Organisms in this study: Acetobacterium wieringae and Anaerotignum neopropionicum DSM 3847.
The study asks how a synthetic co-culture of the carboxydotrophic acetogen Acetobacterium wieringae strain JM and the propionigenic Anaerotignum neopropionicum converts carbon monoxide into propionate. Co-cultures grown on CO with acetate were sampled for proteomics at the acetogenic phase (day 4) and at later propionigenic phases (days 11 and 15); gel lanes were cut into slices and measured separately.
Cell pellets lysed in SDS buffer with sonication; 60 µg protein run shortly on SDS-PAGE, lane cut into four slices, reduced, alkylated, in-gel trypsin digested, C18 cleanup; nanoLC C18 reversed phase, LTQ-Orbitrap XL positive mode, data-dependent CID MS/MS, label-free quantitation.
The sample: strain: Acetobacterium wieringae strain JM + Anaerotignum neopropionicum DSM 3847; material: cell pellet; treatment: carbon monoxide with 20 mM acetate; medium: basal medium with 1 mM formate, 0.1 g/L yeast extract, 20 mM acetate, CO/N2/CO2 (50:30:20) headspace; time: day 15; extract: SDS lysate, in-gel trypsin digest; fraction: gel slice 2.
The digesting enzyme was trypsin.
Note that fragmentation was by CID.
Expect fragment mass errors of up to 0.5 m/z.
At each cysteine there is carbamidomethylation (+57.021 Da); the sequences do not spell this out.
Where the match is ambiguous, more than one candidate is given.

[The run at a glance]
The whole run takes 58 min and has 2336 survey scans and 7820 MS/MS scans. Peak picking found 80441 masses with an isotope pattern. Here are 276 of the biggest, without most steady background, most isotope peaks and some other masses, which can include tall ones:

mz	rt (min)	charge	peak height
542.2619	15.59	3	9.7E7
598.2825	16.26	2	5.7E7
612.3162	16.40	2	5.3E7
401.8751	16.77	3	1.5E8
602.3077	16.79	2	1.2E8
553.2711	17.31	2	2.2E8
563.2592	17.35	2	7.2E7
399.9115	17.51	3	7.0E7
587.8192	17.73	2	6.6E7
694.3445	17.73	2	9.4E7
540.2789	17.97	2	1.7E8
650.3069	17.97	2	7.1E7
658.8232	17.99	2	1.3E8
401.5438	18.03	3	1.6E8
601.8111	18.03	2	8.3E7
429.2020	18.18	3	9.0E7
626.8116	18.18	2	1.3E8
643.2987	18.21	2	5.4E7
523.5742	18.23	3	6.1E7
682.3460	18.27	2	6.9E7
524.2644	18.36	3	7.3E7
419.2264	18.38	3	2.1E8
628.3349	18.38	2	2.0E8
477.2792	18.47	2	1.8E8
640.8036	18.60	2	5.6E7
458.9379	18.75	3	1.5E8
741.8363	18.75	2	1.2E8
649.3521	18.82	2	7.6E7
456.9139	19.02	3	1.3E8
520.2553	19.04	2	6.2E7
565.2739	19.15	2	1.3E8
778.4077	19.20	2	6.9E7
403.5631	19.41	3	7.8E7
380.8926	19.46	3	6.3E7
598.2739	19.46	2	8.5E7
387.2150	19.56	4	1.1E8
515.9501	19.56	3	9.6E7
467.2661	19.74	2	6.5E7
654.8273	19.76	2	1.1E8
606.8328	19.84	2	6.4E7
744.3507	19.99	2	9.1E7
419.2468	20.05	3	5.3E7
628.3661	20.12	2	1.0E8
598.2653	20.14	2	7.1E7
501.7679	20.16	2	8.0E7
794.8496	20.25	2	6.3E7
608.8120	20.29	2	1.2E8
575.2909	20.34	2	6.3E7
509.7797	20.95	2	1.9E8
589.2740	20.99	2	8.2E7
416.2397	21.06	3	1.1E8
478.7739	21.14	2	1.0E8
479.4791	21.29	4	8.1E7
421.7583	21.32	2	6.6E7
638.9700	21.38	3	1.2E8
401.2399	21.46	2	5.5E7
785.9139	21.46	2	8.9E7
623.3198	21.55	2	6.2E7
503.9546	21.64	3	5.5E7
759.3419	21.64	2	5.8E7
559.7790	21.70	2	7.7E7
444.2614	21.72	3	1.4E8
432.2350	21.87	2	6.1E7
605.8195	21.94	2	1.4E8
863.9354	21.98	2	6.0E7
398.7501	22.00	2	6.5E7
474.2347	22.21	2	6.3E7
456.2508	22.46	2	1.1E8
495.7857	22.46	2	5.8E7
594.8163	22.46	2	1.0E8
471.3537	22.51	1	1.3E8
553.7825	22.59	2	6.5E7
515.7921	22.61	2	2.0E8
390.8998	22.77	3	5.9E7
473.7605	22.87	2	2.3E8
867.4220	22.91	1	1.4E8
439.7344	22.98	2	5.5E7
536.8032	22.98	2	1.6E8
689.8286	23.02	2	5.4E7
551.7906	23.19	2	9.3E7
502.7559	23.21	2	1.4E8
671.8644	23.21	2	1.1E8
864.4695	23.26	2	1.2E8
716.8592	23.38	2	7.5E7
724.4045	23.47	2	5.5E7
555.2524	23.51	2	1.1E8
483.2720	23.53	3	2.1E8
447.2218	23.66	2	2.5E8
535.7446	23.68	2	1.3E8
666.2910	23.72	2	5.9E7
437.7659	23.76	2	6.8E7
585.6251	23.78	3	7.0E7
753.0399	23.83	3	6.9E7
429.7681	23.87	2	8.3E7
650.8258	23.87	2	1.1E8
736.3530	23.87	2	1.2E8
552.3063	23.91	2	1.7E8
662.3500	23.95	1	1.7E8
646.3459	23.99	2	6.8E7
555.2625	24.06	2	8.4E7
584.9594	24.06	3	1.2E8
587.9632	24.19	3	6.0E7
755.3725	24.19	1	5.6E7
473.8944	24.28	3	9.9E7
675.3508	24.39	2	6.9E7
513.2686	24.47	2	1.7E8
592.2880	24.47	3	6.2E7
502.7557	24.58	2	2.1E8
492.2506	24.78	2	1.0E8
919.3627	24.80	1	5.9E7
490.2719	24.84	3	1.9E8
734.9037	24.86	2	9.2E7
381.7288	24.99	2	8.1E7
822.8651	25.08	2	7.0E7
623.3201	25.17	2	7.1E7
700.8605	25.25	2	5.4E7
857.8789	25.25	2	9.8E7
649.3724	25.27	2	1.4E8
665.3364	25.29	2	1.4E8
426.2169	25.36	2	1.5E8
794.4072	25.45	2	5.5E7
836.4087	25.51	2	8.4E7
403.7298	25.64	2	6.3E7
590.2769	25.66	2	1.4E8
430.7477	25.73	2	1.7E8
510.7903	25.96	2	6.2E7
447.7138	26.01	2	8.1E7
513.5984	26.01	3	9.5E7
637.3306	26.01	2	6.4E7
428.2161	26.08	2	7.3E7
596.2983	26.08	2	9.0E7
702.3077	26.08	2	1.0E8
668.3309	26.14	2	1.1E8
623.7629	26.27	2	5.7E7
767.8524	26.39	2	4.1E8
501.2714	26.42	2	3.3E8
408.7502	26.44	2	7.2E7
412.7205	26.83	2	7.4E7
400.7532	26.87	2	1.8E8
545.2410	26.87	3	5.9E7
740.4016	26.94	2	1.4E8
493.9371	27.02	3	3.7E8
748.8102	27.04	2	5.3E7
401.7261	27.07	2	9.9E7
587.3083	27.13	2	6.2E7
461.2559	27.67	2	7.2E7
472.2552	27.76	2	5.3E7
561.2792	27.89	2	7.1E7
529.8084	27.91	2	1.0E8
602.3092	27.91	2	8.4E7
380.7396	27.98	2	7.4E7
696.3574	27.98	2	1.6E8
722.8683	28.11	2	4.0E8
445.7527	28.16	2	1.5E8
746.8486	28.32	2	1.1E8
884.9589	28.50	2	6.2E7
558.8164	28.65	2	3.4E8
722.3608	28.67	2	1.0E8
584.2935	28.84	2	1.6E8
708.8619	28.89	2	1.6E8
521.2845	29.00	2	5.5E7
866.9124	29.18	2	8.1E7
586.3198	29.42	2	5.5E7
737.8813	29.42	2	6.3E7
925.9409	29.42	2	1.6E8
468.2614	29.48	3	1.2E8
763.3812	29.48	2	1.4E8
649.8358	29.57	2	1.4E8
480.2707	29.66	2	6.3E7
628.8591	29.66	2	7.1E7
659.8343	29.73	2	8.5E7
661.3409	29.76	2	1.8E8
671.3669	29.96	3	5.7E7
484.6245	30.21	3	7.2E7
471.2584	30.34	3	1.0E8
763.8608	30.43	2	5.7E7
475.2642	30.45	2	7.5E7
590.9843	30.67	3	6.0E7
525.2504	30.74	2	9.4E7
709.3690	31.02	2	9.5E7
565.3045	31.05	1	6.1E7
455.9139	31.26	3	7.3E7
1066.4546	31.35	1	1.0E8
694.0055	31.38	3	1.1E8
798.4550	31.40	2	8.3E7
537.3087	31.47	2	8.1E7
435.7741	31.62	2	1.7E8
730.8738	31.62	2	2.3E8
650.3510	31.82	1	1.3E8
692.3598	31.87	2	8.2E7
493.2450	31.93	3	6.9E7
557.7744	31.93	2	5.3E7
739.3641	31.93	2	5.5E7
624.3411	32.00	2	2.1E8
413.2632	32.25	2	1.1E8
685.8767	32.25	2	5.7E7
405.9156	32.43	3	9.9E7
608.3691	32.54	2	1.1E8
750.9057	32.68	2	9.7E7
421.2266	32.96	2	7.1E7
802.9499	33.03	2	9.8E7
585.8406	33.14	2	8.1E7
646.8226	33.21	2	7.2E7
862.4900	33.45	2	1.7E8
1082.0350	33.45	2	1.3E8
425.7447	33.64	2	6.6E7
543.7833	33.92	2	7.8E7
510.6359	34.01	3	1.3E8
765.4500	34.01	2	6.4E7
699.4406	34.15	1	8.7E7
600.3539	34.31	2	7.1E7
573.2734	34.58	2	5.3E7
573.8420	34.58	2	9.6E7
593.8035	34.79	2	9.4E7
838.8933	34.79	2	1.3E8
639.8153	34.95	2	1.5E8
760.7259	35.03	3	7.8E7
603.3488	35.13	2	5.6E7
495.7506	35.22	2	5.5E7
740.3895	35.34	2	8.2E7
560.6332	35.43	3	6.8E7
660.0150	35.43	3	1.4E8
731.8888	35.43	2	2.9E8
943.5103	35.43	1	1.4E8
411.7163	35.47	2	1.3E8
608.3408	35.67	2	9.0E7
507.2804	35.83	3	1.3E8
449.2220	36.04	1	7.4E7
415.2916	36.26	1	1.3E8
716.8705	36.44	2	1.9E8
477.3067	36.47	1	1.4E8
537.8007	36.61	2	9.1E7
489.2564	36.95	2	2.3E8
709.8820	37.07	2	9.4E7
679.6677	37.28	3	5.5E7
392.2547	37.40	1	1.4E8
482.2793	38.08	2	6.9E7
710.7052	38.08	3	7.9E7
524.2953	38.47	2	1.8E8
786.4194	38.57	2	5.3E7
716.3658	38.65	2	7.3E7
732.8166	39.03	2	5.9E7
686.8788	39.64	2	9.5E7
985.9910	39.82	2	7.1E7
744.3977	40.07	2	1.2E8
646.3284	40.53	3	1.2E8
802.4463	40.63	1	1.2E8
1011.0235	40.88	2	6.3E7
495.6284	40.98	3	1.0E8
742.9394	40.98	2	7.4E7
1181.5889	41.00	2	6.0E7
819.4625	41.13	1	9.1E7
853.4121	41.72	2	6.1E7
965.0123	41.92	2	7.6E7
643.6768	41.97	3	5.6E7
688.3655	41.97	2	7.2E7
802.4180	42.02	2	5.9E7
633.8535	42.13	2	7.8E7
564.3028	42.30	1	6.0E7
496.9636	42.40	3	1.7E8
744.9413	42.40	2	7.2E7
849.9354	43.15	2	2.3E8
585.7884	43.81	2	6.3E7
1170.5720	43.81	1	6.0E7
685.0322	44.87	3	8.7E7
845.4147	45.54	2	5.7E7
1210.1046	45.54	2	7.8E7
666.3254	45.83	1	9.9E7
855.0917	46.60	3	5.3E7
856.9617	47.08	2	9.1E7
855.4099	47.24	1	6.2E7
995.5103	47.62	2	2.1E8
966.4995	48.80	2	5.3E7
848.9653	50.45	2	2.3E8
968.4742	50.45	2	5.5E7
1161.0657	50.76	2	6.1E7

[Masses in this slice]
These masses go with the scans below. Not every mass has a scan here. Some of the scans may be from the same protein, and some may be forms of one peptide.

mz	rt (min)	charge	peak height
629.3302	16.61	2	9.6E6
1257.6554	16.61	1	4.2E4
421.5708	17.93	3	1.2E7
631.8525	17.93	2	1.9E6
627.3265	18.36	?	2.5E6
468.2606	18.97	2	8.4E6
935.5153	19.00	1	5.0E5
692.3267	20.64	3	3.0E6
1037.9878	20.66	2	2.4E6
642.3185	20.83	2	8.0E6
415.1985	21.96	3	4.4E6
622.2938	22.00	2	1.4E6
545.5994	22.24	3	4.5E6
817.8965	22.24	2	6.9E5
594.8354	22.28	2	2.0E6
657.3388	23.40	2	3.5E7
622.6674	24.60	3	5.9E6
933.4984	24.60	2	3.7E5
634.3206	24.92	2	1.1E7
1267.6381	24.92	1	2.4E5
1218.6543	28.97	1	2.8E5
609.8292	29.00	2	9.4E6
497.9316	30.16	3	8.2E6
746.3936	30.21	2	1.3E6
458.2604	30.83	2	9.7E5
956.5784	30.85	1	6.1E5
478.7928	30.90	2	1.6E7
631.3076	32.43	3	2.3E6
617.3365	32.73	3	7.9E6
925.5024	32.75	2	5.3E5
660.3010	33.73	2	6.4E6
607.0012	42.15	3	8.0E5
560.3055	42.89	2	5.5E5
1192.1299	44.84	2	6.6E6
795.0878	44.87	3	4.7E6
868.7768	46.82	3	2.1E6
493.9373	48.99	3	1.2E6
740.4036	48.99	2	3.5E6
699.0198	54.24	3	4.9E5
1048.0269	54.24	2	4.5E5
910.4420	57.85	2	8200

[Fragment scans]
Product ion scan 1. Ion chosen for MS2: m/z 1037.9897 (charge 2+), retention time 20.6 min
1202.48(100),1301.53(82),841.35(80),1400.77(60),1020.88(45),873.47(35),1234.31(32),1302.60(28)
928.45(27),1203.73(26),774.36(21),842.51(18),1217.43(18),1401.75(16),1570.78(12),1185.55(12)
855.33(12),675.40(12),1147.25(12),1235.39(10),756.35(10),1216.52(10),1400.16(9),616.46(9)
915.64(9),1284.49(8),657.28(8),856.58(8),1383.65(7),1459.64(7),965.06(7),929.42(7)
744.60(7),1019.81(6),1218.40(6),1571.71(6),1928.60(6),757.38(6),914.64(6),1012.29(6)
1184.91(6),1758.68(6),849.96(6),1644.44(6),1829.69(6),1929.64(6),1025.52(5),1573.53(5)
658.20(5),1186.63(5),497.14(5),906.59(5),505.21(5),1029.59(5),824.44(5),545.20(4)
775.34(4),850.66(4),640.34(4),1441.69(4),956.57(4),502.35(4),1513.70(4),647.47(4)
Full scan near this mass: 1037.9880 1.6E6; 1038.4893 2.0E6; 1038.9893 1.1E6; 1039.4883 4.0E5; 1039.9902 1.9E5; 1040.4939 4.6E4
Putative IDs:
#1 CSEQGIVVCNSPGANANAVK: 0.99
From: D-3-phosphoglycerate dehydrogenase (LNN31_03640, A0ABY6HJ54, Acetobacterium wieringae)
Fragment matches:
- y5, 502.35
- b4, 505.21
- b5-NH3, 545.20
- y6, 616.46
- b6-H2O, 657.28
- b6, 675.40
- y8, 744.60
- b7-H2O, 756.35
- b7, 774.36
- b7 isotope, 775.34
- y9-NH3, 824.44
- y9, 841.35
- y9 isotope, 842.51
- y17++, 849.96
- b8-H2O, 855.33
- b8, 873.47
- y18++, 914.64
- y10, 928.45
- y10 isotope, 929.42
- y11-NH3, 1025.52
- b10, 1147.25
- y12-NH3, 1185.55
- y12-NH3 isotope, 1186.63
- y12, 1202.48
- b11-H2O, 1216.52
- b11-NH3, 1217.43
- b11-NH3 isotope, 1218.40
- b11, 1234.31
- b11 isotope, 1235.39
- y13-NH3, 1284.49
- y13, 1301.53
- y13 isotope, 1302.60
- y14-NH3, 1383.65
- y14, 1400.77
- y14 isotope, 1401.75
- b14-H2O, 1441.69
- b14, 1459.64
- y15, 1513.70
- y16, 1570.78
- y16 isotope, 1571.71
- b15, 1573.53
- b17, 1758.68
- b18, 1829.69

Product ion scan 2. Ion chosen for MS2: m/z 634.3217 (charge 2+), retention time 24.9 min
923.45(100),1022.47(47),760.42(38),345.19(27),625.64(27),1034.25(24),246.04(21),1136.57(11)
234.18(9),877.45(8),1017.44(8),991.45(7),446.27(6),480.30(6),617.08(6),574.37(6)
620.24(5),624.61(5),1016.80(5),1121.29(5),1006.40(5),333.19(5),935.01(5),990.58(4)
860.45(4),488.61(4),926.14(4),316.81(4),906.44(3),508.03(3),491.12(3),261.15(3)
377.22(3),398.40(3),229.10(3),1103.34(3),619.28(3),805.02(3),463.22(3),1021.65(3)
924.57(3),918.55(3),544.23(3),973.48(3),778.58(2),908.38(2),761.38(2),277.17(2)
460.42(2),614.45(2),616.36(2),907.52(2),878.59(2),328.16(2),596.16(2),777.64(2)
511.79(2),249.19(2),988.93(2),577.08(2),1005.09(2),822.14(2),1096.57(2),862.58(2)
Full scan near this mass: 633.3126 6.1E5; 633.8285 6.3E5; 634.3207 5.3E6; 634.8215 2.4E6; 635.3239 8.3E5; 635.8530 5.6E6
Putative IDs:
#1 MNVYEGQLVSK: 0.99
From: 6,7-dimethyl-8-ribityllumazine synthase (ribH, A0A1F2PIK7, Acetobacterium wieringae)
Fragment matches:
- b2-NH3, 229.10
- y2, 234.18
- b2, 246.04
- b3-NH3, 328.16
- y3, 333.19
- b3, 345.19
- y4, 446.27
- a4, 480.30
- b4-NH3, 491.12
- y9++, 511.79
- y5, 574.37
- b5-H2O, 619.28
- b5-NH3, 620.24
- y7, 760.42
- y7 isotope, 761.38
- y8-NH3, 906.44
- y8-NH3 isotope, 907.52
- y8, 923.45
- y8 isotope, 924.57
- b9-NH3, 1017.44
- y9, 1022.47
- y10, 1136.57

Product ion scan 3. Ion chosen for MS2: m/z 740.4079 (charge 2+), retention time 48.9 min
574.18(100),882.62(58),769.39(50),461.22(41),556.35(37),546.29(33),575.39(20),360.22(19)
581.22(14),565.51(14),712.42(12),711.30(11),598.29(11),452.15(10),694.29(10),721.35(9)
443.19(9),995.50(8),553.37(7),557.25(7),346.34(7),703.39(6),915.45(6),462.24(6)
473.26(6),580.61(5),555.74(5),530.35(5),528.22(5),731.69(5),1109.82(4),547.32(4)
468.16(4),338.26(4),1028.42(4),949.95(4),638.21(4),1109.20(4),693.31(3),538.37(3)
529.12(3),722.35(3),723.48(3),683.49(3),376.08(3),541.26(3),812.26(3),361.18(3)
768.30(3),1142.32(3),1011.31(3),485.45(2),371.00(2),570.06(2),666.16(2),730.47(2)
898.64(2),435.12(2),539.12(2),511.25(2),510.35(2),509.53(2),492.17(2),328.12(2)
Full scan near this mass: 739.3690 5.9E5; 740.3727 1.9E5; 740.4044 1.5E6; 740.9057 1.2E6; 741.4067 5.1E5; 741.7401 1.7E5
Putative IDs:
#1 IGAENIIGFLNYR: 0.90
From: AAA family ATPase (FXB42_03320, A0A5D0WV11, Acetobacterium wieringae)
Fragment matches:
- y2, 338.26
- y3-NH3, 435.12
- y3, 452.15
- b5-NH3, 468.16
- y4, 565.51
- b6-NH3, 581.22
- b6, 598.29
- b7-H2O, 693.31
- y5-H2O or b7-NH3, 694.29
- b7, 711.30
- y5, 712.42
- b8, 768.30
- y6, 769.39
- y7, 882.62
- b9, 915.45
- y8, 995.50
- b10, 1028.42

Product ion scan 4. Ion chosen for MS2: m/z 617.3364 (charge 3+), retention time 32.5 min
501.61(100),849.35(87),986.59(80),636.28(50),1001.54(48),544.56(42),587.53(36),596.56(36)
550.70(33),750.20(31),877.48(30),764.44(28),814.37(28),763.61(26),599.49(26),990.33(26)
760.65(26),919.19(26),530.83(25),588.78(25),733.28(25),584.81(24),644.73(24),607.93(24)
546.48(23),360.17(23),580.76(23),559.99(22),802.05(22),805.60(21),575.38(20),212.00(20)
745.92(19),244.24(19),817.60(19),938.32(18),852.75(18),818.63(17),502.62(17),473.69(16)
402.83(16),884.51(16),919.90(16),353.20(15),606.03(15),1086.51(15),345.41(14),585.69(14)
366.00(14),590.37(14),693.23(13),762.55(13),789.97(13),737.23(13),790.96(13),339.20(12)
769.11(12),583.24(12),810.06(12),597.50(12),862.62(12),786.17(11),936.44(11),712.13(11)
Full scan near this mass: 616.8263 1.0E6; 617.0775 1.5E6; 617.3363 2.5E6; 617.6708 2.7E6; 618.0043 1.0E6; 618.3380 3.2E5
Putative IDs:
#1 ITVNHANVPNMLGQITK: 0.99
From: D-3-phosphoglycerate dehydrogenase (LNN31_03640, A0ABY6HJ54, Acetobacterium wieringae)
Fragment matches:
- b9++, 473.69
- y9++, 501.61
- b10++, 530.83
- y10++, 550.70
- b11-H2O++, 587.53
- b11++, 596.56
- y11++, 607.93
- b6, 636.28
- y13++, 712.13
- b7-NH3, 733.28
- b7, 750.20
- y14++, 769.11
- b15++, 802.05
- b8, 849.35
- b16++, 852.75
- y9, 1001.54

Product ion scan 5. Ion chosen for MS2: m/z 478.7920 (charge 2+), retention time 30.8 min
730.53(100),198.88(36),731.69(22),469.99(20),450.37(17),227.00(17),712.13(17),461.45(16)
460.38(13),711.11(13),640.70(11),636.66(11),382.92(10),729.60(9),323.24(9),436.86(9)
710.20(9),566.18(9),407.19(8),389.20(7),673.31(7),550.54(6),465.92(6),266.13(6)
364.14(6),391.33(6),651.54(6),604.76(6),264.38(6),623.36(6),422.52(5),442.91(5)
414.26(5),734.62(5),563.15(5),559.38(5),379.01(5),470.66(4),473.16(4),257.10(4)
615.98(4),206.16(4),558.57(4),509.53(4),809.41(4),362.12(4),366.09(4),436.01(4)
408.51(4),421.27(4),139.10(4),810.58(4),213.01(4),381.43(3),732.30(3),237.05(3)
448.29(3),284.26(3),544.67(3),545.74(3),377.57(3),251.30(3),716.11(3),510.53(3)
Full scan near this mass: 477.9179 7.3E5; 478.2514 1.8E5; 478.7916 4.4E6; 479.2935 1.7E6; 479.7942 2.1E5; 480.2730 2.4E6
Putative IDs:
#1 LLGGAIDGLK: 0.99
From: 6,7-dimethyl-8-ribityllumazine synthase (ribH, A0A1F2PIK7, Acetobacterium wieringae)
Fragment matches:
- a2, 198.88
- b2, 227.00
- b3-H2O, 266.13
- b3, 284.26
- b4-H2O, 323.24
- y4-H2O, 414.26
- precursor-H2O++, 469.99
- y7, 673.31
- y8, 730.53
- y8 isotope, 731.69

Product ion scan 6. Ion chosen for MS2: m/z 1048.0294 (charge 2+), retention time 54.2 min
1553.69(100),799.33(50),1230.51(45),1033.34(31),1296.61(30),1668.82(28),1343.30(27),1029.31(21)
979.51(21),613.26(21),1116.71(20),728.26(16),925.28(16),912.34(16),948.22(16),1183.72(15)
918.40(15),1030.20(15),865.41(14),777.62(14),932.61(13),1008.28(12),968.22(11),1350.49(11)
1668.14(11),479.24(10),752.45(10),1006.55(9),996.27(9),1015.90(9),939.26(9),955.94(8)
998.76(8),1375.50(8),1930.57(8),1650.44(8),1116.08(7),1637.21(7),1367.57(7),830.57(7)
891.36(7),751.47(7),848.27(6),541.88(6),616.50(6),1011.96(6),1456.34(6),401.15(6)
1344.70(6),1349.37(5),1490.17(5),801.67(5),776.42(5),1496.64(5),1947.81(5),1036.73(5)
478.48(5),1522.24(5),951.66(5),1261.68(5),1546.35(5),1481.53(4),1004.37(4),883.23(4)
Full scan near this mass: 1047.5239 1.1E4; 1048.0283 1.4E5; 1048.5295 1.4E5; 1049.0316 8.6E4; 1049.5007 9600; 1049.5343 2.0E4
Putative IDs:
#1 AEILDPIINGFIADGM[Oxidation]DFK: 0.99
From: Phosphoribosylamine--glycine ligase (purD, A0ABY6HIW1, Acetobacterium wieringae)
Fragment matches:
- y5, 613.26
- y6, 728.26
- b7, 752.45
- y14++, 777.62
- y7, 799.33
- b8, 865.41
- y16++, 891.36
- y8, 912.34
- y17++, 948.22
- b9, 979.51
- b10, 1036.73
- b11, 1183.72
- y11, 1230.51
- b12, 1296.61
- y14, 1553.69
- y15 or b16-H2O, 1668.82

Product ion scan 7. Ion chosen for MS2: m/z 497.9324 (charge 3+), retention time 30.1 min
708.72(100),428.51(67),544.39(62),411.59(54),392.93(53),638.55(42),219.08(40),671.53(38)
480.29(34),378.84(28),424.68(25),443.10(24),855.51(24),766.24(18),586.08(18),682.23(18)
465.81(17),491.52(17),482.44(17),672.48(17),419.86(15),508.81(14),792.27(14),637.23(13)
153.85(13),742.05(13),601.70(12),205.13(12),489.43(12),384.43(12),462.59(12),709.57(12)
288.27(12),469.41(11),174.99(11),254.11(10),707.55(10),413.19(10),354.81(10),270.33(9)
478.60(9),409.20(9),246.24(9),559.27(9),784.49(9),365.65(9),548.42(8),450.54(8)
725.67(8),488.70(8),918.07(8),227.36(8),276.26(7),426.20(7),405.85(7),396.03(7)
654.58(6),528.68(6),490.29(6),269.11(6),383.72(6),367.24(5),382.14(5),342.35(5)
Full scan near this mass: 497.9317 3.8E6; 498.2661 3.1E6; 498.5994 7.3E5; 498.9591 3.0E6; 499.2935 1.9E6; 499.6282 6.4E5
Putative IDs:
#1 IRNDGDIAFLTEK: 0.99
From: AAA family ATPase (FXB42_03320, A0A5D0WV11, Acetobacterium wieringae)
Fragment matches:
- b2, 270.33
- y2, 276.26
- y6++, 354.81
- b3-NH3, 367.24
- b7-H2O++, 383.72
- b3, 384.43
- b7++, 392.93
- y7++, 411.59
- b8++, 428.51
- b4-NH3, 482.44
- b6, 671.53
- b6 isotope, 672.48
- y6, 708.72
- y6 isotope, 709.57
- b7, 784.49
- b8, 855.51

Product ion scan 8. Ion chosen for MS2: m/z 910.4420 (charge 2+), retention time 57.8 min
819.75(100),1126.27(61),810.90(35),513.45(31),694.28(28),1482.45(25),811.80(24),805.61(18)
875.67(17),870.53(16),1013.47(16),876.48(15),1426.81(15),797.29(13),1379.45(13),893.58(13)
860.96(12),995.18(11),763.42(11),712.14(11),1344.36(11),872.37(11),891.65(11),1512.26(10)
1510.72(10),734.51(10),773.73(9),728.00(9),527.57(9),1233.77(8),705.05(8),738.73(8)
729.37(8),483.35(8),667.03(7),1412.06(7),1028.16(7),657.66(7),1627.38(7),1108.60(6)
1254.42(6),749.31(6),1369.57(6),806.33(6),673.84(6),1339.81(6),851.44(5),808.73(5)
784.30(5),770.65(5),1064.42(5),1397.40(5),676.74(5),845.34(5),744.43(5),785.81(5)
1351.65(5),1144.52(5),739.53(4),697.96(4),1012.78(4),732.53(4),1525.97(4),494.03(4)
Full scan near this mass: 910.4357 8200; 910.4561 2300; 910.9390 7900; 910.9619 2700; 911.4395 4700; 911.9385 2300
Putative IDs:
#1 EYTDFDEIIKDLGVY: 0.98
From: Phosphoribosylamine--glycine ligase (purD, A0ABY6HIW1, Acetobacterium wieringae)
Fragment matches:
- y6, 694.28
- b14-H2O++, 810.90
- b14++, 819.75
- b8-H2O, 995.18
- b8, 1013.47
- b9-H2O, 1108.60
- b9, 1126.27
- b10, 1254.42
- b11-H2O, 1351.65
- b11, 1369.57
- y12, 1426.81
- b12, 1482.45
- y13-NH3, 1510.72

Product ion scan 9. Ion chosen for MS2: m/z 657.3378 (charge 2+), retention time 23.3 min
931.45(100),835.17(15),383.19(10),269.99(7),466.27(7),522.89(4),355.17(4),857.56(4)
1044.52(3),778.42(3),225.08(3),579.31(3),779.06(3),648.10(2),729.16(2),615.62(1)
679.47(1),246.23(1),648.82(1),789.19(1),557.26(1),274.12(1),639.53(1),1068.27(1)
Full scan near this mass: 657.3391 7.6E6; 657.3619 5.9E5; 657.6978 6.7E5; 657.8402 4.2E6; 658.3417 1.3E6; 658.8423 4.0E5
Putative IDs:
#1 GVLIPENETDAR: 0.90
From: Phosphoribosylamine--glycine ligase (purD, A0ABY6HIW1, Acetobacterium wieringae)
Fragment matches:
- y2, 246.23
- b3, 269.99
- a4, 355.17
- b4, 383.19
- y8++, 466.27
- y9++, 522.89
- y10++, 579.31
- b8-NH3, 835.17
- y8, 931.45
- y9, 1044.52

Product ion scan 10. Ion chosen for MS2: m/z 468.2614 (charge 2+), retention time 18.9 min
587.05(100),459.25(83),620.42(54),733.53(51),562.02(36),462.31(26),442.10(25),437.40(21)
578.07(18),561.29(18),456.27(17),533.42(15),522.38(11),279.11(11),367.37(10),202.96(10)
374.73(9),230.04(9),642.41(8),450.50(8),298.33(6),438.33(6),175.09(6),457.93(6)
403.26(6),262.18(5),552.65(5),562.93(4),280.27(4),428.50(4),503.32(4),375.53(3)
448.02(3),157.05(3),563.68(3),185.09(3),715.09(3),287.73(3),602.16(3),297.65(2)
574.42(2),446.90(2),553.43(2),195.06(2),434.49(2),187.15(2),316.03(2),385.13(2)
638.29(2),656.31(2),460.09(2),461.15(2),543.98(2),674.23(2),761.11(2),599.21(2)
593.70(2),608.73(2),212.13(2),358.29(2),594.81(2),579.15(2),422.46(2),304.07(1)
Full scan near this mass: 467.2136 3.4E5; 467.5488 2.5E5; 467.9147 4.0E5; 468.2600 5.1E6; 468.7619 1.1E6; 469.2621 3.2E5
Putative IDs:
#1 TTISASLSR: 0.99
From: AAA family ATPase (FXB42_03320, A0A5D0WV11, Acetobacterium wieringae)
Fragment matches:
- y1-H2O, 157.05
- b2-H2O, 185.09
- b2, 202.96
- y2, 262.18
- b3-H2O, 298.33
- y7++, 367.37
- b4, 403.26
- b5-H2O, 456.27
- precursor-H2O++, 459.25
- y4, 462.31
- y5, 533.42
- b6, 561.29
- y6, 620.42
- b7-H2O, 656.31
- y7, 733.53

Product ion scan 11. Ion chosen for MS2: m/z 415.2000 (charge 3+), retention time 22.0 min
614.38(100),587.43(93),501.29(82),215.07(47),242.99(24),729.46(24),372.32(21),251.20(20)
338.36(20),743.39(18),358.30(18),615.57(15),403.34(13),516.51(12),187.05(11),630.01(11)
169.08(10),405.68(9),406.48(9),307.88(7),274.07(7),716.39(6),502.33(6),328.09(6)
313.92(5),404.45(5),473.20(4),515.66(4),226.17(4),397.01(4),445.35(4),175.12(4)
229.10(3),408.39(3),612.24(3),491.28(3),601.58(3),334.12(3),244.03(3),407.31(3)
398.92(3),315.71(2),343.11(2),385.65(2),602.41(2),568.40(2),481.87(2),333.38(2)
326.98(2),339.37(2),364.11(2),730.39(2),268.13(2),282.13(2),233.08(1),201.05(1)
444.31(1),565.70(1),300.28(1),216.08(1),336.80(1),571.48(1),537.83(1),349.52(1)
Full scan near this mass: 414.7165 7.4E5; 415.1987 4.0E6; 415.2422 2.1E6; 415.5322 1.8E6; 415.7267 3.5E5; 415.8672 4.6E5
Putative IDs:
#1 MHDMDIPASVK: 0.98
From: D-3-phosphoglycerate dehydrogenase (LNN31_03640, A0ABY6HJ54, Acetobacterium wieringae)
Fragment matches:
- y5++ or b2-H2O, 251.20
- y6++, 307.88
- b5++, 315.71
- b6++, 372.32
- y5, 501.29
- y5 isotope, 502.33
- y6, 614.38
- y6 isotope, 615.57
- b5, 630.01
- y7, 729.46
- y7 isotope, 730.39
- b6, 743.39

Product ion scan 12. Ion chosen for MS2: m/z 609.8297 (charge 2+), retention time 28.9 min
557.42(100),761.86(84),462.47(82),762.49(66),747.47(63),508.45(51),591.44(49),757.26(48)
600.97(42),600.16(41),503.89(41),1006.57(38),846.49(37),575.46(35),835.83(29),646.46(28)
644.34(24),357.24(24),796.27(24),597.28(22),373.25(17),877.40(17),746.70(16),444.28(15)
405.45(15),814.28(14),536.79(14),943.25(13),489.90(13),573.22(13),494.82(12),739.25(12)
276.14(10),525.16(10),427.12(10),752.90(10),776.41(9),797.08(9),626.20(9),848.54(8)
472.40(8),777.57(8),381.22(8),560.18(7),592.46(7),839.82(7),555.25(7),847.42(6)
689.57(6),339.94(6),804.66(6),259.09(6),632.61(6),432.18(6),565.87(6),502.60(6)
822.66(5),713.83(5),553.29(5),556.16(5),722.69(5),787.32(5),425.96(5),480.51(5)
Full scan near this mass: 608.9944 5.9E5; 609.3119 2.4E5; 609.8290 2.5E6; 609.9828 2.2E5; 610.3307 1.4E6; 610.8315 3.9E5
Putative IDs:
#1 VLCVTALGETR: 0.99
From: Phosphoribosylamine--glycine ligase (purD, A0ABY6HIW1, Acetobacterium wieringae)
Fragment matches:
- y2-NH3, 259.09
- y2, 276.14
- b3, 373.25
- y3, 405.45
- a4 or y4-H2O, 444.28
- y4, 462.47
- b4, 472.40
- y9++, 503.89
- b5-H2O, 555.25
- b5, 573.22
- y5, 575.46
- precursor-H2O++, 600.97
- b6, 644.34
- y6, 646.46
- y7, 747.47
- b7, 757.26
- y8, 846.49
- y8 isotope, 847.42
- y9, 1006.57

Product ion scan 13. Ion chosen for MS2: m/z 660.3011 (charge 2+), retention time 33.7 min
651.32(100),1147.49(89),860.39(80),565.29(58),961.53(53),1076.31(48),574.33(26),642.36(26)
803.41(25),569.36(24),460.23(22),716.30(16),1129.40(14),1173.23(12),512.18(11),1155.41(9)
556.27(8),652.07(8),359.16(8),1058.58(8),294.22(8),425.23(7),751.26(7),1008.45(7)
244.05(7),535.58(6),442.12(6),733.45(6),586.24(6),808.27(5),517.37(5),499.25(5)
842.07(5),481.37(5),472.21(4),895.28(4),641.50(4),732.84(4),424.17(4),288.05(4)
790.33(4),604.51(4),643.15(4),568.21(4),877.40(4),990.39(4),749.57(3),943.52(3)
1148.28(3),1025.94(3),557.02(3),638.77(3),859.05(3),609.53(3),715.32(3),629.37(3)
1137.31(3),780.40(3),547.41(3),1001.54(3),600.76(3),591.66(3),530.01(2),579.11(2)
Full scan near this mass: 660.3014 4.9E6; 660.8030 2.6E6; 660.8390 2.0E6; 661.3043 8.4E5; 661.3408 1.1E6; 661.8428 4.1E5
Putative IDs:
#1 TAADTGSFGSMFK: 0.99
From: AAA family ATPase (FXB42_03320, A0A5D0WV11, Acetobacterium wieringae)
Fragment matches:
- b3, 244.05
- y2, 294.22
- b4, 359.16
- y3, 425.23
- b5-H2O, 442.12
- b5, 460.23
- b6-H2O, 499.25
- y4, 512.18
- b6, 517.37
- y11-H2O++, 565.29
- y5, 569.36
- y11++, 574.33
- b7-H2O, 586.24
- precursor-H2O++, 651.32
- precursor-NH3++, 652.07
- y6, 716.30
- b8, 751.26
- a9, 780.40
- b9-H2O, 790.33
- y7, 803.41
- b9, 808.27
- y8, 860.39
- b10-H2O, 877.40
- b10, 895.28
- y9-H2O, 943.52
- y9, 961.53
- b11-H2O, 1008.45
- y10, 1076.31
- y11-H2O, 1129.40
- y11, 1147.49
- b12-H2O, 1155.41

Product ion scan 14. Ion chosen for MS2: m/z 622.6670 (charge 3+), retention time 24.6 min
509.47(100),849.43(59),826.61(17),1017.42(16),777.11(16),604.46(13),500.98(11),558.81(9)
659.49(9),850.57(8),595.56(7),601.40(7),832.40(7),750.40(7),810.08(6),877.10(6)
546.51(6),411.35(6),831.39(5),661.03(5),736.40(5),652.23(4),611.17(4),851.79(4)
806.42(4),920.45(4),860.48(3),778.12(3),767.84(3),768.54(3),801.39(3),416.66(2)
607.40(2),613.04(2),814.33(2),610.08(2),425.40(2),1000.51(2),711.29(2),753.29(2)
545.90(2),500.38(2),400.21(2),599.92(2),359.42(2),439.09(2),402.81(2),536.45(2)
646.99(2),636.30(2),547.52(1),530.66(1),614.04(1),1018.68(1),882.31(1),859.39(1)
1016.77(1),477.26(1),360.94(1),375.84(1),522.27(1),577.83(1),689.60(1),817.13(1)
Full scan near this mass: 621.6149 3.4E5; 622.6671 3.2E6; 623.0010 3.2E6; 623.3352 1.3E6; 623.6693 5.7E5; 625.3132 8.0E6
Compared with scan 4, the neutral mass is about 15.99 Da heavier. Shared peaks include that scan's b7 and b8. Moved by the same mass, divided by the ion's charge: scan 4's b11++ to 604.46, b15++ to 810.08, b16++ to 860.48, y9 to 1017.42, y9++ to 509.47.
Putative IDs:
#1 ITVNHANVPNM[Oxidation]LGQITK: 0.99
From: D-3-phosphoglycerate dehydrogenase (LNN31_03640, A0ABY6HJ54, Acetobacterium wieringae)
Fragment matches:
- b8++, 425.40
- y9++, 509.47
- y5, 546.51
- y5 isotope, 547.52
- y10++, 558.81
- b11++, 604.46
- y6, 659.49
- b12++, 661.03
- b7, 750.40
- y14++, 777.11
- y7, 806.42
- b15++, 810.08
- y15++, 826.61
- b8, 849.43
- b8 isotope, 850.57
- b16++, 860.48
- y16++, 877.10
- y8, 920.45
- y9, 1017.42

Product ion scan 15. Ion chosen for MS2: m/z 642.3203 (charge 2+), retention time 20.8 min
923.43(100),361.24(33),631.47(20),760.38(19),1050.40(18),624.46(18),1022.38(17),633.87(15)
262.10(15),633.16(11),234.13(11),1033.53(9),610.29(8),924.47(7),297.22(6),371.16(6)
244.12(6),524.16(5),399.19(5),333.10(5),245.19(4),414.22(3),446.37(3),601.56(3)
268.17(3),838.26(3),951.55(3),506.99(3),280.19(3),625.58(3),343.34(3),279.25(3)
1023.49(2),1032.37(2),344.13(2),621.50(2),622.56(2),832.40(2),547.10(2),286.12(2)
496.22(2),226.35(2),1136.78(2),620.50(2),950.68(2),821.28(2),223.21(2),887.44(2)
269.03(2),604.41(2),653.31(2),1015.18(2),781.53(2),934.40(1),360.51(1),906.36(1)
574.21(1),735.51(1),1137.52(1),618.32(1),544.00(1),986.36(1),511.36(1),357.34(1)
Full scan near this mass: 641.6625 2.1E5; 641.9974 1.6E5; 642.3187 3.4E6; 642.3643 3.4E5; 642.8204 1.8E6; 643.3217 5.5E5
Against scan 2, this peptide measures about 16.00 Da heavier. Recurring here: scan 2's y4, y7, y8 and y9. Moved by the same mass: that scan's b2 to 262.10, b3 to 361.24.
Putative IDs:
#1 M[Oxidation]NVYEGQLVSK: 0.99
From: 6,7-dimethyl-8-ribityllumazine synthase (ribH, A0A1F2PIK7, Acetobacterium wieringae)
Fragment matches:
- y2 or a2, 234.13
- b2-H2O, 244.12
- b2, 262.10
- b3, 361.24
- y4, 446.37
- a4, 496.22
- b4, 524.16
- y6, 631.47
- precursor-H2O++, 633.16
- y7, 760.38
- b7, 838.26
- y8, 923.43
- y8 isotope, 924.47
- b8, 951.55
- y9, 1022.38
- y9 isotope, 1023.49
- b9-H2O, 1032.37
- b9-NH3, 1033.53
- b9, 1050.40
- b10, 1137.52

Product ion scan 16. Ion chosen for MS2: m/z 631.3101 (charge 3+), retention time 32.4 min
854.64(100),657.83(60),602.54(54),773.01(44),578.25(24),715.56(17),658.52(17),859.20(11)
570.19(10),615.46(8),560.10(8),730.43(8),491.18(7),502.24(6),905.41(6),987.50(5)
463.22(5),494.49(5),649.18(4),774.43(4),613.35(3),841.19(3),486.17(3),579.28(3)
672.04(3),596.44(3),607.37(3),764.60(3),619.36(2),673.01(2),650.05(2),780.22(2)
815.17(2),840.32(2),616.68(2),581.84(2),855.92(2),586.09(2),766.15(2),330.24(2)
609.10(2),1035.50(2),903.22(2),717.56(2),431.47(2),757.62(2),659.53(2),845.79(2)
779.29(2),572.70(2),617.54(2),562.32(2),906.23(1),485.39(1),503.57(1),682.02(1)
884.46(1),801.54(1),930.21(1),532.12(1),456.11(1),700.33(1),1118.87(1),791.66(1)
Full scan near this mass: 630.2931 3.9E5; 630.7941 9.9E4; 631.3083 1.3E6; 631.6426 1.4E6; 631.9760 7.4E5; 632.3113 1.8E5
Putative IDs:
#1 SPYDDPVMKEDIANLGK: 0.99
From: AAA family ATPase (FXB42_03320, A0A5D0WV11, Acetobacterium wieringae)
Fragment matches:
- b4, 463.22
- y9++, 494.49
- y5, 502.24
- y10++, 560.10
- y15+++, 570.19
- b5, 578.25
- b5 isotope, 579.28
- b10++, 581.84
- y16+++, 602.54
- y6, 615.46
- y12++, 657.83
- y13++, 715.56
- y7, 730.43
- y14++, 773.01
- b7, 774.43
- y15++, 854.64
- b8, 905.41
- b8 isotope, 906.23
- y9, 987.50

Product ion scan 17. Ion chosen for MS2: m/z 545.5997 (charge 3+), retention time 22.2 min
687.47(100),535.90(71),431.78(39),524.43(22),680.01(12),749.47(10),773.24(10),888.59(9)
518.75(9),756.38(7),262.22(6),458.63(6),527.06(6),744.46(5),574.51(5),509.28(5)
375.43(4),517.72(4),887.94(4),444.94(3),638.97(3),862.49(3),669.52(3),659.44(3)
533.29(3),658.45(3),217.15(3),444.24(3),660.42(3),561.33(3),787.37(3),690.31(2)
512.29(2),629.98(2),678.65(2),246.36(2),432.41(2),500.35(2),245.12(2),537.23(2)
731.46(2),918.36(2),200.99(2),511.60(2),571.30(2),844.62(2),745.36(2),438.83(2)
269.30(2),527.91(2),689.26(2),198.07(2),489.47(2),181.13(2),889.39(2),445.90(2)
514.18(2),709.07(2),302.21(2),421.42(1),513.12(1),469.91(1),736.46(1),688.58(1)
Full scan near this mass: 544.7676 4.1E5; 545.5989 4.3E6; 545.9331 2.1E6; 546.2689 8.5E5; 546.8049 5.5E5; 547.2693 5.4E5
Putative IDs:
#1 M[Oxidation]NPEVADIPDRYAK: 0.99
From: AAA family ATPase (FXB42_03320, A0A5D0WV11, Acetobacterium wieringae)
Fragment matches:
- b2, 262.22
- y7++, 431.78
- y4, 537.23
- y10++, 574.51
- y11++, 638.97
- b6, 658.45
- y12++, 687.47
- y6-H2O, 731.46
- y13++, 744.46
- y6, 749.47
- b7, 773.24
- y7, 862.49

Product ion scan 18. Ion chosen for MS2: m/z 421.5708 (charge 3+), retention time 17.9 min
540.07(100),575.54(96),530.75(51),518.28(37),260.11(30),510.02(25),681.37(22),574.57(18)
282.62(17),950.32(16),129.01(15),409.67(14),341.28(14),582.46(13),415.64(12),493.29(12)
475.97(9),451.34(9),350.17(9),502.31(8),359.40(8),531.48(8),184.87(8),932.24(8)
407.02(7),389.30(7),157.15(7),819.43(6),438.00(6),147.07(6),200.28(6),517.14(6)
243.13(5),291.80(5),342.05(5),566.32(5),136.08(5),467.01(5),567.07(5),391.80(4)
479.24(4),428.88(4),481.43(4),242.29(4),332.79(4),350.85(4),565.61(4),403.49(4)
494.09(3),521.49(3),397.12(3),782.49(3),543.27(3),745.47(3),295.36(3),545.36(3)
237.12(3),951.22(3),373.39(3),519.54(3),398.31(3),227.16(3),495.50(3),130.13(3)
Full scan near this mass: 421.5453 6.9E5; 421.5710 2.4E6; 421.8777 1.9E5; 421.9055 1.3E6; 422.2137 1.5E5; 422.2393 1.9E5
Putative IDs:
#1 LAKPATYEEIK: 0.99
From: Glyceraldehyde-3-phosphate dehydrogenase (gapA_1, A0A136WDC9, Anaerotignum neopropionicum)
Fragment matches:
- y1-H2O, 129.01
- immonium Y, 136.08
- y1, 147.07
- y2, 260.11
- b6-H2O++, 282.62
- b6++, 291.80
- y5++, 341.28
- b7++, 373.39
- y3, 389.30
- y6++, 391.80
- precursor-H2O+++, 415.64
- y8++, 475.97
- b5, 481.43
- b9-H2O++, 493.29
- b9++, 502.31
- y4, 518.28
- y9-H2O++, 530.75
- y9++, 540.07
- y10++, 575.54
- b6, 582.46
- y5, 681.37
- b7, 745.47
- y6, 782.49
- y8, 950.32
- y8 isotope, 951.22

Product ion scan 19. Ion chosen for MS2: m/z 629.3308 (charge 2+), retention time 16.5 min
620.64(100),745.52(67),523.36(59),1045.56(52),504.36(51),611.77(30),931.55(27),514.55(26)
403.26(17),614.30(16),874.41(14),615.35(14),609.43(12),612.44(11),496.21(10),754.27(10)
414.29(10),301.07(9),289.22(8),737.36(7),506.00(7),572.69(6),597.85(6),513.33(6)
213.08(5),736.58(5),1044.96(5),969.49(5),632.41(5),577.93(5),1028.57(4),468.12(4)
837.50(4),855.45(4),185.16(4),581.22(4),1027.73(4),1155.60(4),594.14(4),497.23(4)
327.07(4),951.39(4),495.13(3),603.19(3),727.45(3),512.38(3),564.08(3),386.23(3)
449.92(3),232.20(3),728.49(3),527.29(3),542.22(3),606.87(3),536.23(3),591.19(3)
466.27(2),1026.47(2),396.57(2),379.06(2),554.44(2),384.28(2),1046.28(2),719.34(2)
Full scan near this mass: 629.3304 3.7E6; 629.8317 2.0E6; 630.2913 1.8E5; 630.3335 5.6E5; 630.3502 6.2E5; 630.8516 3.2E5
Putative IDs:
#1 LVNGELQTNGGR: 0.99
From: Phosphoribosylamine--glycine ligase (purD, A0ABY6HIW1, Acetobacterium wieringae)
Fragment matches:
- a2, 185.16
- b2, 213.08
- y2, 232.20
- y3, 289.22
- b4, 384.28
- y4-NH3, 386.23
- y4, 403.26
- y9++, 466.27
- b5-NH3, 496.21
- b5-NH3 isotope, 497.23
- y5, 504.36
- b5, 513.33
- y10-H2O++, 514.55
- y10++, 523.36
- b6-NH3, 609.43
- y6-H2O, 614.30
- precursor-H2O++, 620.64
- y6, 632.41
- y7-H2O, 727.45
- b7-NH3, 737.36
- y7, 745.52
- b8-H2O, 837.50
- b8, 855.45
- y8, 874.41
- y9, 931.55
- b9, 969.49
- b10, 1026.47
- y10-NH3, 1028.57
- y10, 1045.56

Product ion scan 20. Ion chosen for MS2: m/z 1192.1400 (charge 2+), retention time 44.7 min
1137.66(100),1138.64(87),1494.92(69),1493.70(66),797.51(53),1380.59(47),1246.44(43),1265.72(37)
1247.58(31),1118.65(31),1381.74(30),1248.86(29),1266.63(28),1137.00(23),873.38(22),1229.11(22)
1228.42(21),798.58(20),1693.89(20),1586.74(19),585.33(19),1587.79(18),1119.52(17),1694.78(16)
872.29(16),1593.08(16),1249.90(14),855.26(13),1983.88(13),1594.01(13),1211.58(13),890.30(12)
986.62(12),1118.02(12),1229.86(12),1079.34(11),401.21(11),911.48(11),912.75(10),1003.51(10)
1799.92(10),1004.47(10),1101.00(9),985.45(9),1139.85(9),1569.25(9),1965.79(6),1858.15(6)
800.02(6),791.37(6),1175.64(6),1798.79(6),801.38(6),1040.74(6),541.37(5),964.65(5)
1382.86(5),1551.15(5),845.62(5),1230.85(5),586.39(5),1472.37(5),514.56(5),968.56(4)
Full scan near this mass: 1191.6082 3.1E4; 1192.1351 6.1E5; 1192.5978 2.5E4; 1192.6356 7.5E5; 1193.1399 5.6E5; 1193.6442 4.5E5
Putative IDs:
#1 LLGENYTVLDQPENPDAILLR: 0.90
From: D-3-phosphoglycerate dehydrogenase (LNN31_03640, A0ABY6HJ54, Acetobacterium wieringae)
Fragment matches:
- y3, 401.21
- y4, 514.56
- y5, 585.33
- y5 isotope, 586.39
- b7, 791.37
- y7, 797.51
- y7 isotope, 798.58
- b8-H2O, 872.29
- b8-NH3, 873.38
- b8, 890.30
- y8, 911.48
- b9-H2O, 985.45
- b9-NH3, 986.62
- b9, 1003.51
- y9, 1040.74
- y19++, 1079.34
- b10, 1118.65
- b10 isotope, 1119.52
- y10, 1137.66
- y10 isotope, 1138.64
- b11-H2O, 1228.42
- b11, 1246.44
- b11 isotope, 1247.58
- y11, 1265.72
- y11 isotope, 1266.63
- y12, 1380.59
- y12 isotope, 1381.74
- y13, 1493.70
- b14, 1586.74
- b14 isotope, 1587.79
- y14, 1593.08
- y14 isotope, 1594.01
- y15, 1693.89
- y15 isotope, 1694.78
- b16, 1798.79
- b18-NH3, 1965.79

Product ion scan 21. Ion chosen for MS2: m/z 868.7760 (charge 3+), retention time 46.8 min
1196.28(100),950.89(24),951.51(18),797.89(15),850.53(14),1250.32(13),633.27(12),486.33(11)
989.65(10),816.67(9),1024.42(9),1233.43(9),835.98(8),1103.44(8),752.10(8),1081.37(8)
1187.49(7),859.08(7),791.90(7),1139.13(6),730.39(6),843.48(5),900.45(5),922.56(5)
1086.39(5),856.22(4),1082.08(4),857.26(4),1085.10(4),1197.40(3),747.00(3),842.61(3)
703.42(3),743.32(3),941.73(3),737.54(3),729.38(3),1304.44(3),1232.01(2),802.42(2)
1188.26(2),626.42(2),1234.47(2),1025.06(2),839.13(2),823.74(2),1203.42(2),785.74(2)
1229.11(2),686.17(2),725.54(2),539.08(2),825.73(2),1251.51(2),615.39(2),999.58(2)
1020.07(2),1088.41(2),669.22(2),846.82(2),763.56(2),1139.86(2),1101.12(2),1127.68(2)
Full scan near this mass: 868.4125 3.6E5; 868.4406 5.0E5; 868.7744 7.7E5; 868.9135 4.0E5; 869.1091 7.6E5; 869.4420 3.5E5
Putative IDs:
#1 VINDNFGIVEGLMTTVHSQTATQK selected as M+1: 0.98
From: Glyceraldehyde-3-phosphate dehydrogenase (gapA_1, A0A136WDC9, Anaerotignum neopropionicum)
Fragment matches:
- b6, 703.42
- y14++, 752.10
- y22+++, 797.89
- y15++, 816.67
- y8, 900.45
- y17++, 922.56
- y18++, 950.89
- y19++, 1024.42
- y21++, 1139.13
- y22++, 1196.28
- b23++, 1229.11

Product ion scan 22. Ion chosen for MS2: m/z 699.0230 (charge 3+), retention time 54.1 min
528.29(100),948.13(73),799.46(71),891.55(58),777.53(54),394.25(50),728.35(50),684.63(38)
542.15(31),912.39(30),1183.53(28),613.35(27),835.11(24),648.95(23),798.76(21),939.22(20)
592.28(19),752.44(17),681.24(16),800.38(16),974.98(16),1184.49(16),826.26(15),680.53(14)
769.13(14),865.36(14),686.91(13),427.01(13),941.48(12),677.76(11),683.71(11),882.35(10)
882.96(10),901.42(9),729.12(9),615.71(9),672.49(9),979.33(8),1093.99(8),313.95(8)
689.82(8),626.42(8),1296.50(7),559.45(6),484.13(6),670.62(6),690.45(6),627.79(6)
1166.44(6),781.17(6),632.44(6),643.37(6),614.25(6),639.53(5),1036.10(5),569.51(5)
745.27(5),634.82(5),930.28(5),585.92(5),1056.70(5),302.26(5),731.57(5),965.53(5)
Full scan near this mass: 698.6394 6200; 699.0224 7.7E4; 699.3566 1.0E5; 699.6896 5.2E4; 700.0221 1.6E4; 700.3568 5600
The same neutral mass as scan 6, at another charge and at about the same time. Shared peaks include scan 6's b11, y5, y6, y7, y8, y14++, y16++ and y17++.
Putative IDs:
#1 AEILDPIINGFIADGM[Oxidation]DFK: 0.99
From: Phosphoribosylamine--glycine ligase (purD, A0ABY6HIW1, Acetobacterium wieringae)
Fragment matches:
- b5, 542.15
- b11++, 592.28
- y5, 613.35
- y5 isotope, 614.25
- y11++, 615.71
- b6, 639.53
- b12++, 648.95
- y12++, 672.49
- b13++, 684.63
- y6, 728.35
- b7, 752.44
- y14++, 777.53
- y7, 799.46
- y7 isotope, 800.38
- y15++ or b16-H2O++, 835.11
- b8, 865.36
- y16++, 891.55
- b17++, 901.42
- y8, 912.39
- y17-H2O++, 939.22
- y17++, 948.13
- b18++, 974.98
- b11, 1183.53
- b11 isotope, 1184.49

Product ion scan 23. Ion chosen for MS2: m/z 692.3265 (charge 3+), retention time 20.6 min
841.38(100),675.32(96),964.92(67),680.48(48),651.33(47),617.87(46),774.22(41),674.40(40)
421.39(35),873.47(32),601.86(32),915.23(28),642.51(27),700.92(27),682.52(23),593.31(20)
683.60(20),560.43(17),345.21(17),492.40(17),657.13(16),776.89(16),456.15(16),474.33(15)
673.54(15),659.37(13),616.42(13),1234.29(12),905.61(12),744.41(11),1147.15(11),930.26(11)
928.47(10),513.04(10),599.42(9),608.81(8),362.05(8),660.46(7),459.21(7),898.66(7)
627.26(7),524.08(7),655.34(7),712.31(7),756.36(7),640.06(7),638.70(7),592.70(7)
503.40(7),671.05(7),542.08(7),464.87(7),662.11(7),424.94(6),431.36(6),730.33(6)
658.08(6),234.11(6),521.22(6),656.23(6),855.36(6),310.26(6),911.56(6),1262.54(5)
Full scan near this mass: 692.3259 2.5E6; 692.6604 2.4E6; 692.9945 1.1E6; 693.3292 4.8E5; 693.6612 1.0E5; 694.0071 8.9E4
The same neutral mass as scan 1, in a different charge state and at about the same time. Recurring here: scan 1's b6, b7, b8, b11, y6, y8, y9 and y10.
Putative IDs:
#1 CSEQGIVVCNSPGANANAVK: 0.90
From: D-3-phosphoglycerate dehydrogenase (LNN31_03640, A0ABY6HJ54, Acetobacterium wieringae)
Fragment matches:
- y9++, 421.39
- y4, 431.36
- y10++, 464.87
- y6-NH3, 599.42
- y12++, 601.86
- b11-H2O++, 608.81
- y6, 616.42
- b11++, 617.87
- y13-H2O++, 642.51
- y13++, 651.33
- b6-H2O or b12-H2O++, 657.13
- b6, 675.32
- y14++, 700.92
- b14++, 730.33
- y8, 744.41
- b7-H2O, 756.36
- b7, 774.22
- y16-H2O++, 776.89
- y9, 841.38
- b8-H2O, 855.36
- b8, 873.47
- y18-H2O++, 905.61
- y10, 928.47
- b19++, 964.92
- b11, 1234.29

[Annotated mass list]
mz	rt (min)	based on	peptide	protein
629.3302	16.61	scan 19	LVNGELQTNGGR	purD
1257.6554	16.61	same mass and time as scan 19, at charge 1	LVNGELQTNGGR	purD
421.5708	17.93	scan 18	LAKPATYEEIK	Glyceraldehyde-3-phosphate dehydrogenase (A0A136WDC9)
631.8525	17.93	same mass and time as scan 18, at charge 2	LAKPATYEEIK	Glyceraldehyde-3-phosphate dehydrogenase (A0A136WDC9)
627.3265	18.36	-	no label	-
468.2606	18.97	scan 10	TTISASLSR	AAA family ATPase (A0A5D0WV11)
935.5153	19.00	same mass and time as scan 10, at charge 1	TTISASLSR	AAA family ATPase (A0A5D0WV11)
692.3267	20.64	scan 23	CSEQGIVVCNSPGANANAVK	D-3-phosphoglycerate dehydrogenase (A0ABY6HJ54)
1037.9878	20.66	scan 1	CSEQGIVVCNSPGANANAVK	D-3-phosphoglycerate dehydrogenase (A0ABY6HJ54)
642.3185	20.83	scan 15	M[Oxidation]NVYEGQLVSK	ribH
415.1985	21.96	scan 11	MHDMDIPASVK	D-3-phosphoglycerate dehydrogenase (A0ABY6HJ54)
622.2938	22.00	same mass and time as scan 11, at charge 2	MHDMDIPASVK	D-3-phosphoglycerate dehydrogenase (A0ABY6HJ54)
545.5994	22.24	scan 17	M[Oxidation]NPEVADIPDRYAK	AAA family ATPase (A0A5D0WV11)
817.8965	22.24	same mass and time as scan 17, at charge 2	M[Oxidation]NPEVADIPDRYAK	AAA family ATPase (A0A5D0WV11)
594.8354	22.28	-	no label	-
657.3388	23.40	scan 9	GVLIPENETDAR	purD
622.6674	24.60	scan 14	ITVNHANVPNM[Oxidation]LGQITK	D-3-phosphoglycerate dehydrogenase (A0ABY6HJ54)
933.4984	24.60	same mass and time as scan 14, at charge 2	ITVNHANVPNM[Oxidation]LGQITK	D-3-phosphoglycerate dehydrogenase (A0ABY6HJ54)
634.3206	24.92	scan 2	MNVYEGQLVSK	ribH
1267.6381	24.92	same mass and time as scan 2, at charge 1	MNVYEGQLVSK	ribH
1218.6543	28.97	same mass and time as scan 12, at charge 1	VLCVTALGETR	purD
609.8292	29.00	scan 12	VLCVTALGETR	purD
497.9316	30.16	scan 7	IRNDGDIAFLTEK	AAA family ATPase (A0A5D0WV11)
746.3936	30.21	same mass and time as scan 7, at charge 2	IRNDGDIAFLTEK	AAA family ATPase (A0A5D0WV11)
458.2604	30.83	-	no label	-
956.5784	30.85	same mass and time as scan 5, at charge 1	LLGGAIDGLK	ribH
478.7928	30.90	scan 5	LLGGAIDGLK	ribH
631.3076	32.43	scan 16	SPYDDPVMKEDIANLGK	AAA family ATPase (A0A5D0WV11)
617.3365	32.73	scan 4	ITVNHANVPNMLGQITK	D-3-phosphoglycerate dehydrogenase (A0ABY6HJ54)
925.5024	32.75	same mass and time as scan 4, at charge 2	ITVNHANVPNMLGQITK	D-3-phosphoglycerate dehydrogenase (A0ABY6HJ54)
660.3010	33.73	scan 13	TAADTGSFGSMFK	AAA family ATPase (A0A5D0WV11)
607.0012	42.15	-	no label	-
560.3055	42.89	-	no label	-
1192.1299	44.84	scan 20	LLGENYTVLDQPENPDAILLR	D-3-phosphoglycerate dehydrogenase (A0ABY6HJ54)
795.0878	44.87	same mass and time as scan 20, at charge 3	LLGENYTVLDQPENPDAILLR	D-3-phosphoglycerate dehydrogenase (A0ABY6HJ54)
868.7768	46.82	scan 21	VINDNFGIVEGLMTTVHSQTATQK selected as M+1	Glyceraldehyde-3-phosphate dehydrogenase (A0A136WDC9)
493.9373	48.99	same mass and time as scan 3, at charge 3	IGAENIIGFLNYR	AAA family ATPase (A0A5D0WV11)
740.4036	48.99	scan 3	IGAENIIGFLNYR	AAA family ATPase (A0A5D0WV11)
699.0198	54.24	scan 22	AEILDPIINGFIADGM[Oxidation]DFK	purD
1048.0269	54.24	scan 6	AEILDPIINGFIADGM[Oxidation]DFK	purD
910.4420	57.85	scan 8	EYTDFDEIIKDLGVY	purD

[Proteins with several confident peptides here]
- Scans 1, 4, 11, 14, 20 and 23: 4 peptides of D-3-phosphoglycerate dehydrogenase (LNN31_03640, A0ABY6HJ54, Acetobacterium wieringae). These scans cover residues 18-38, 42-52, 69-88 and 321-337 of its 389 residues.
- Scans 2, 5 and 15: 2 peptides of 6,7-dimethyl-8-ribityllumazine synthase (ribH, A0A1F2PIK7, Acetobacterium wieringae). These scans cover residues 1-11 and 30-39 of its 155 residues.
- Scans 3, 7, 10, 13, 16 and 17: 6 peptides of AAA family ATPase (FXB42_03320, A0A5D0WV11, Acetobacterium wieringae). These scans cover residues 14-22, 70-96, 197-222 and 234-250 of its 261 residues.
- Scans 6, 8, 9, 12, 19 and 22: 5 peptides of Phosphoribosylamine--glycine ligase (purD, A0ABY6HIW1, Acetobacterium wieringae). These scans cover residues 122-136, 152-163, 248-266 and 367-389 of its 418 residues.
- Scans 18 and 21: 2 peptides of Glyceraldehyde-3-phosphate dehydrogenase (gapA_1, A0A136WDC9, Anaerotignum neopropionicum). These scans cover residues 161-184 and 247-257 of its 335 residues.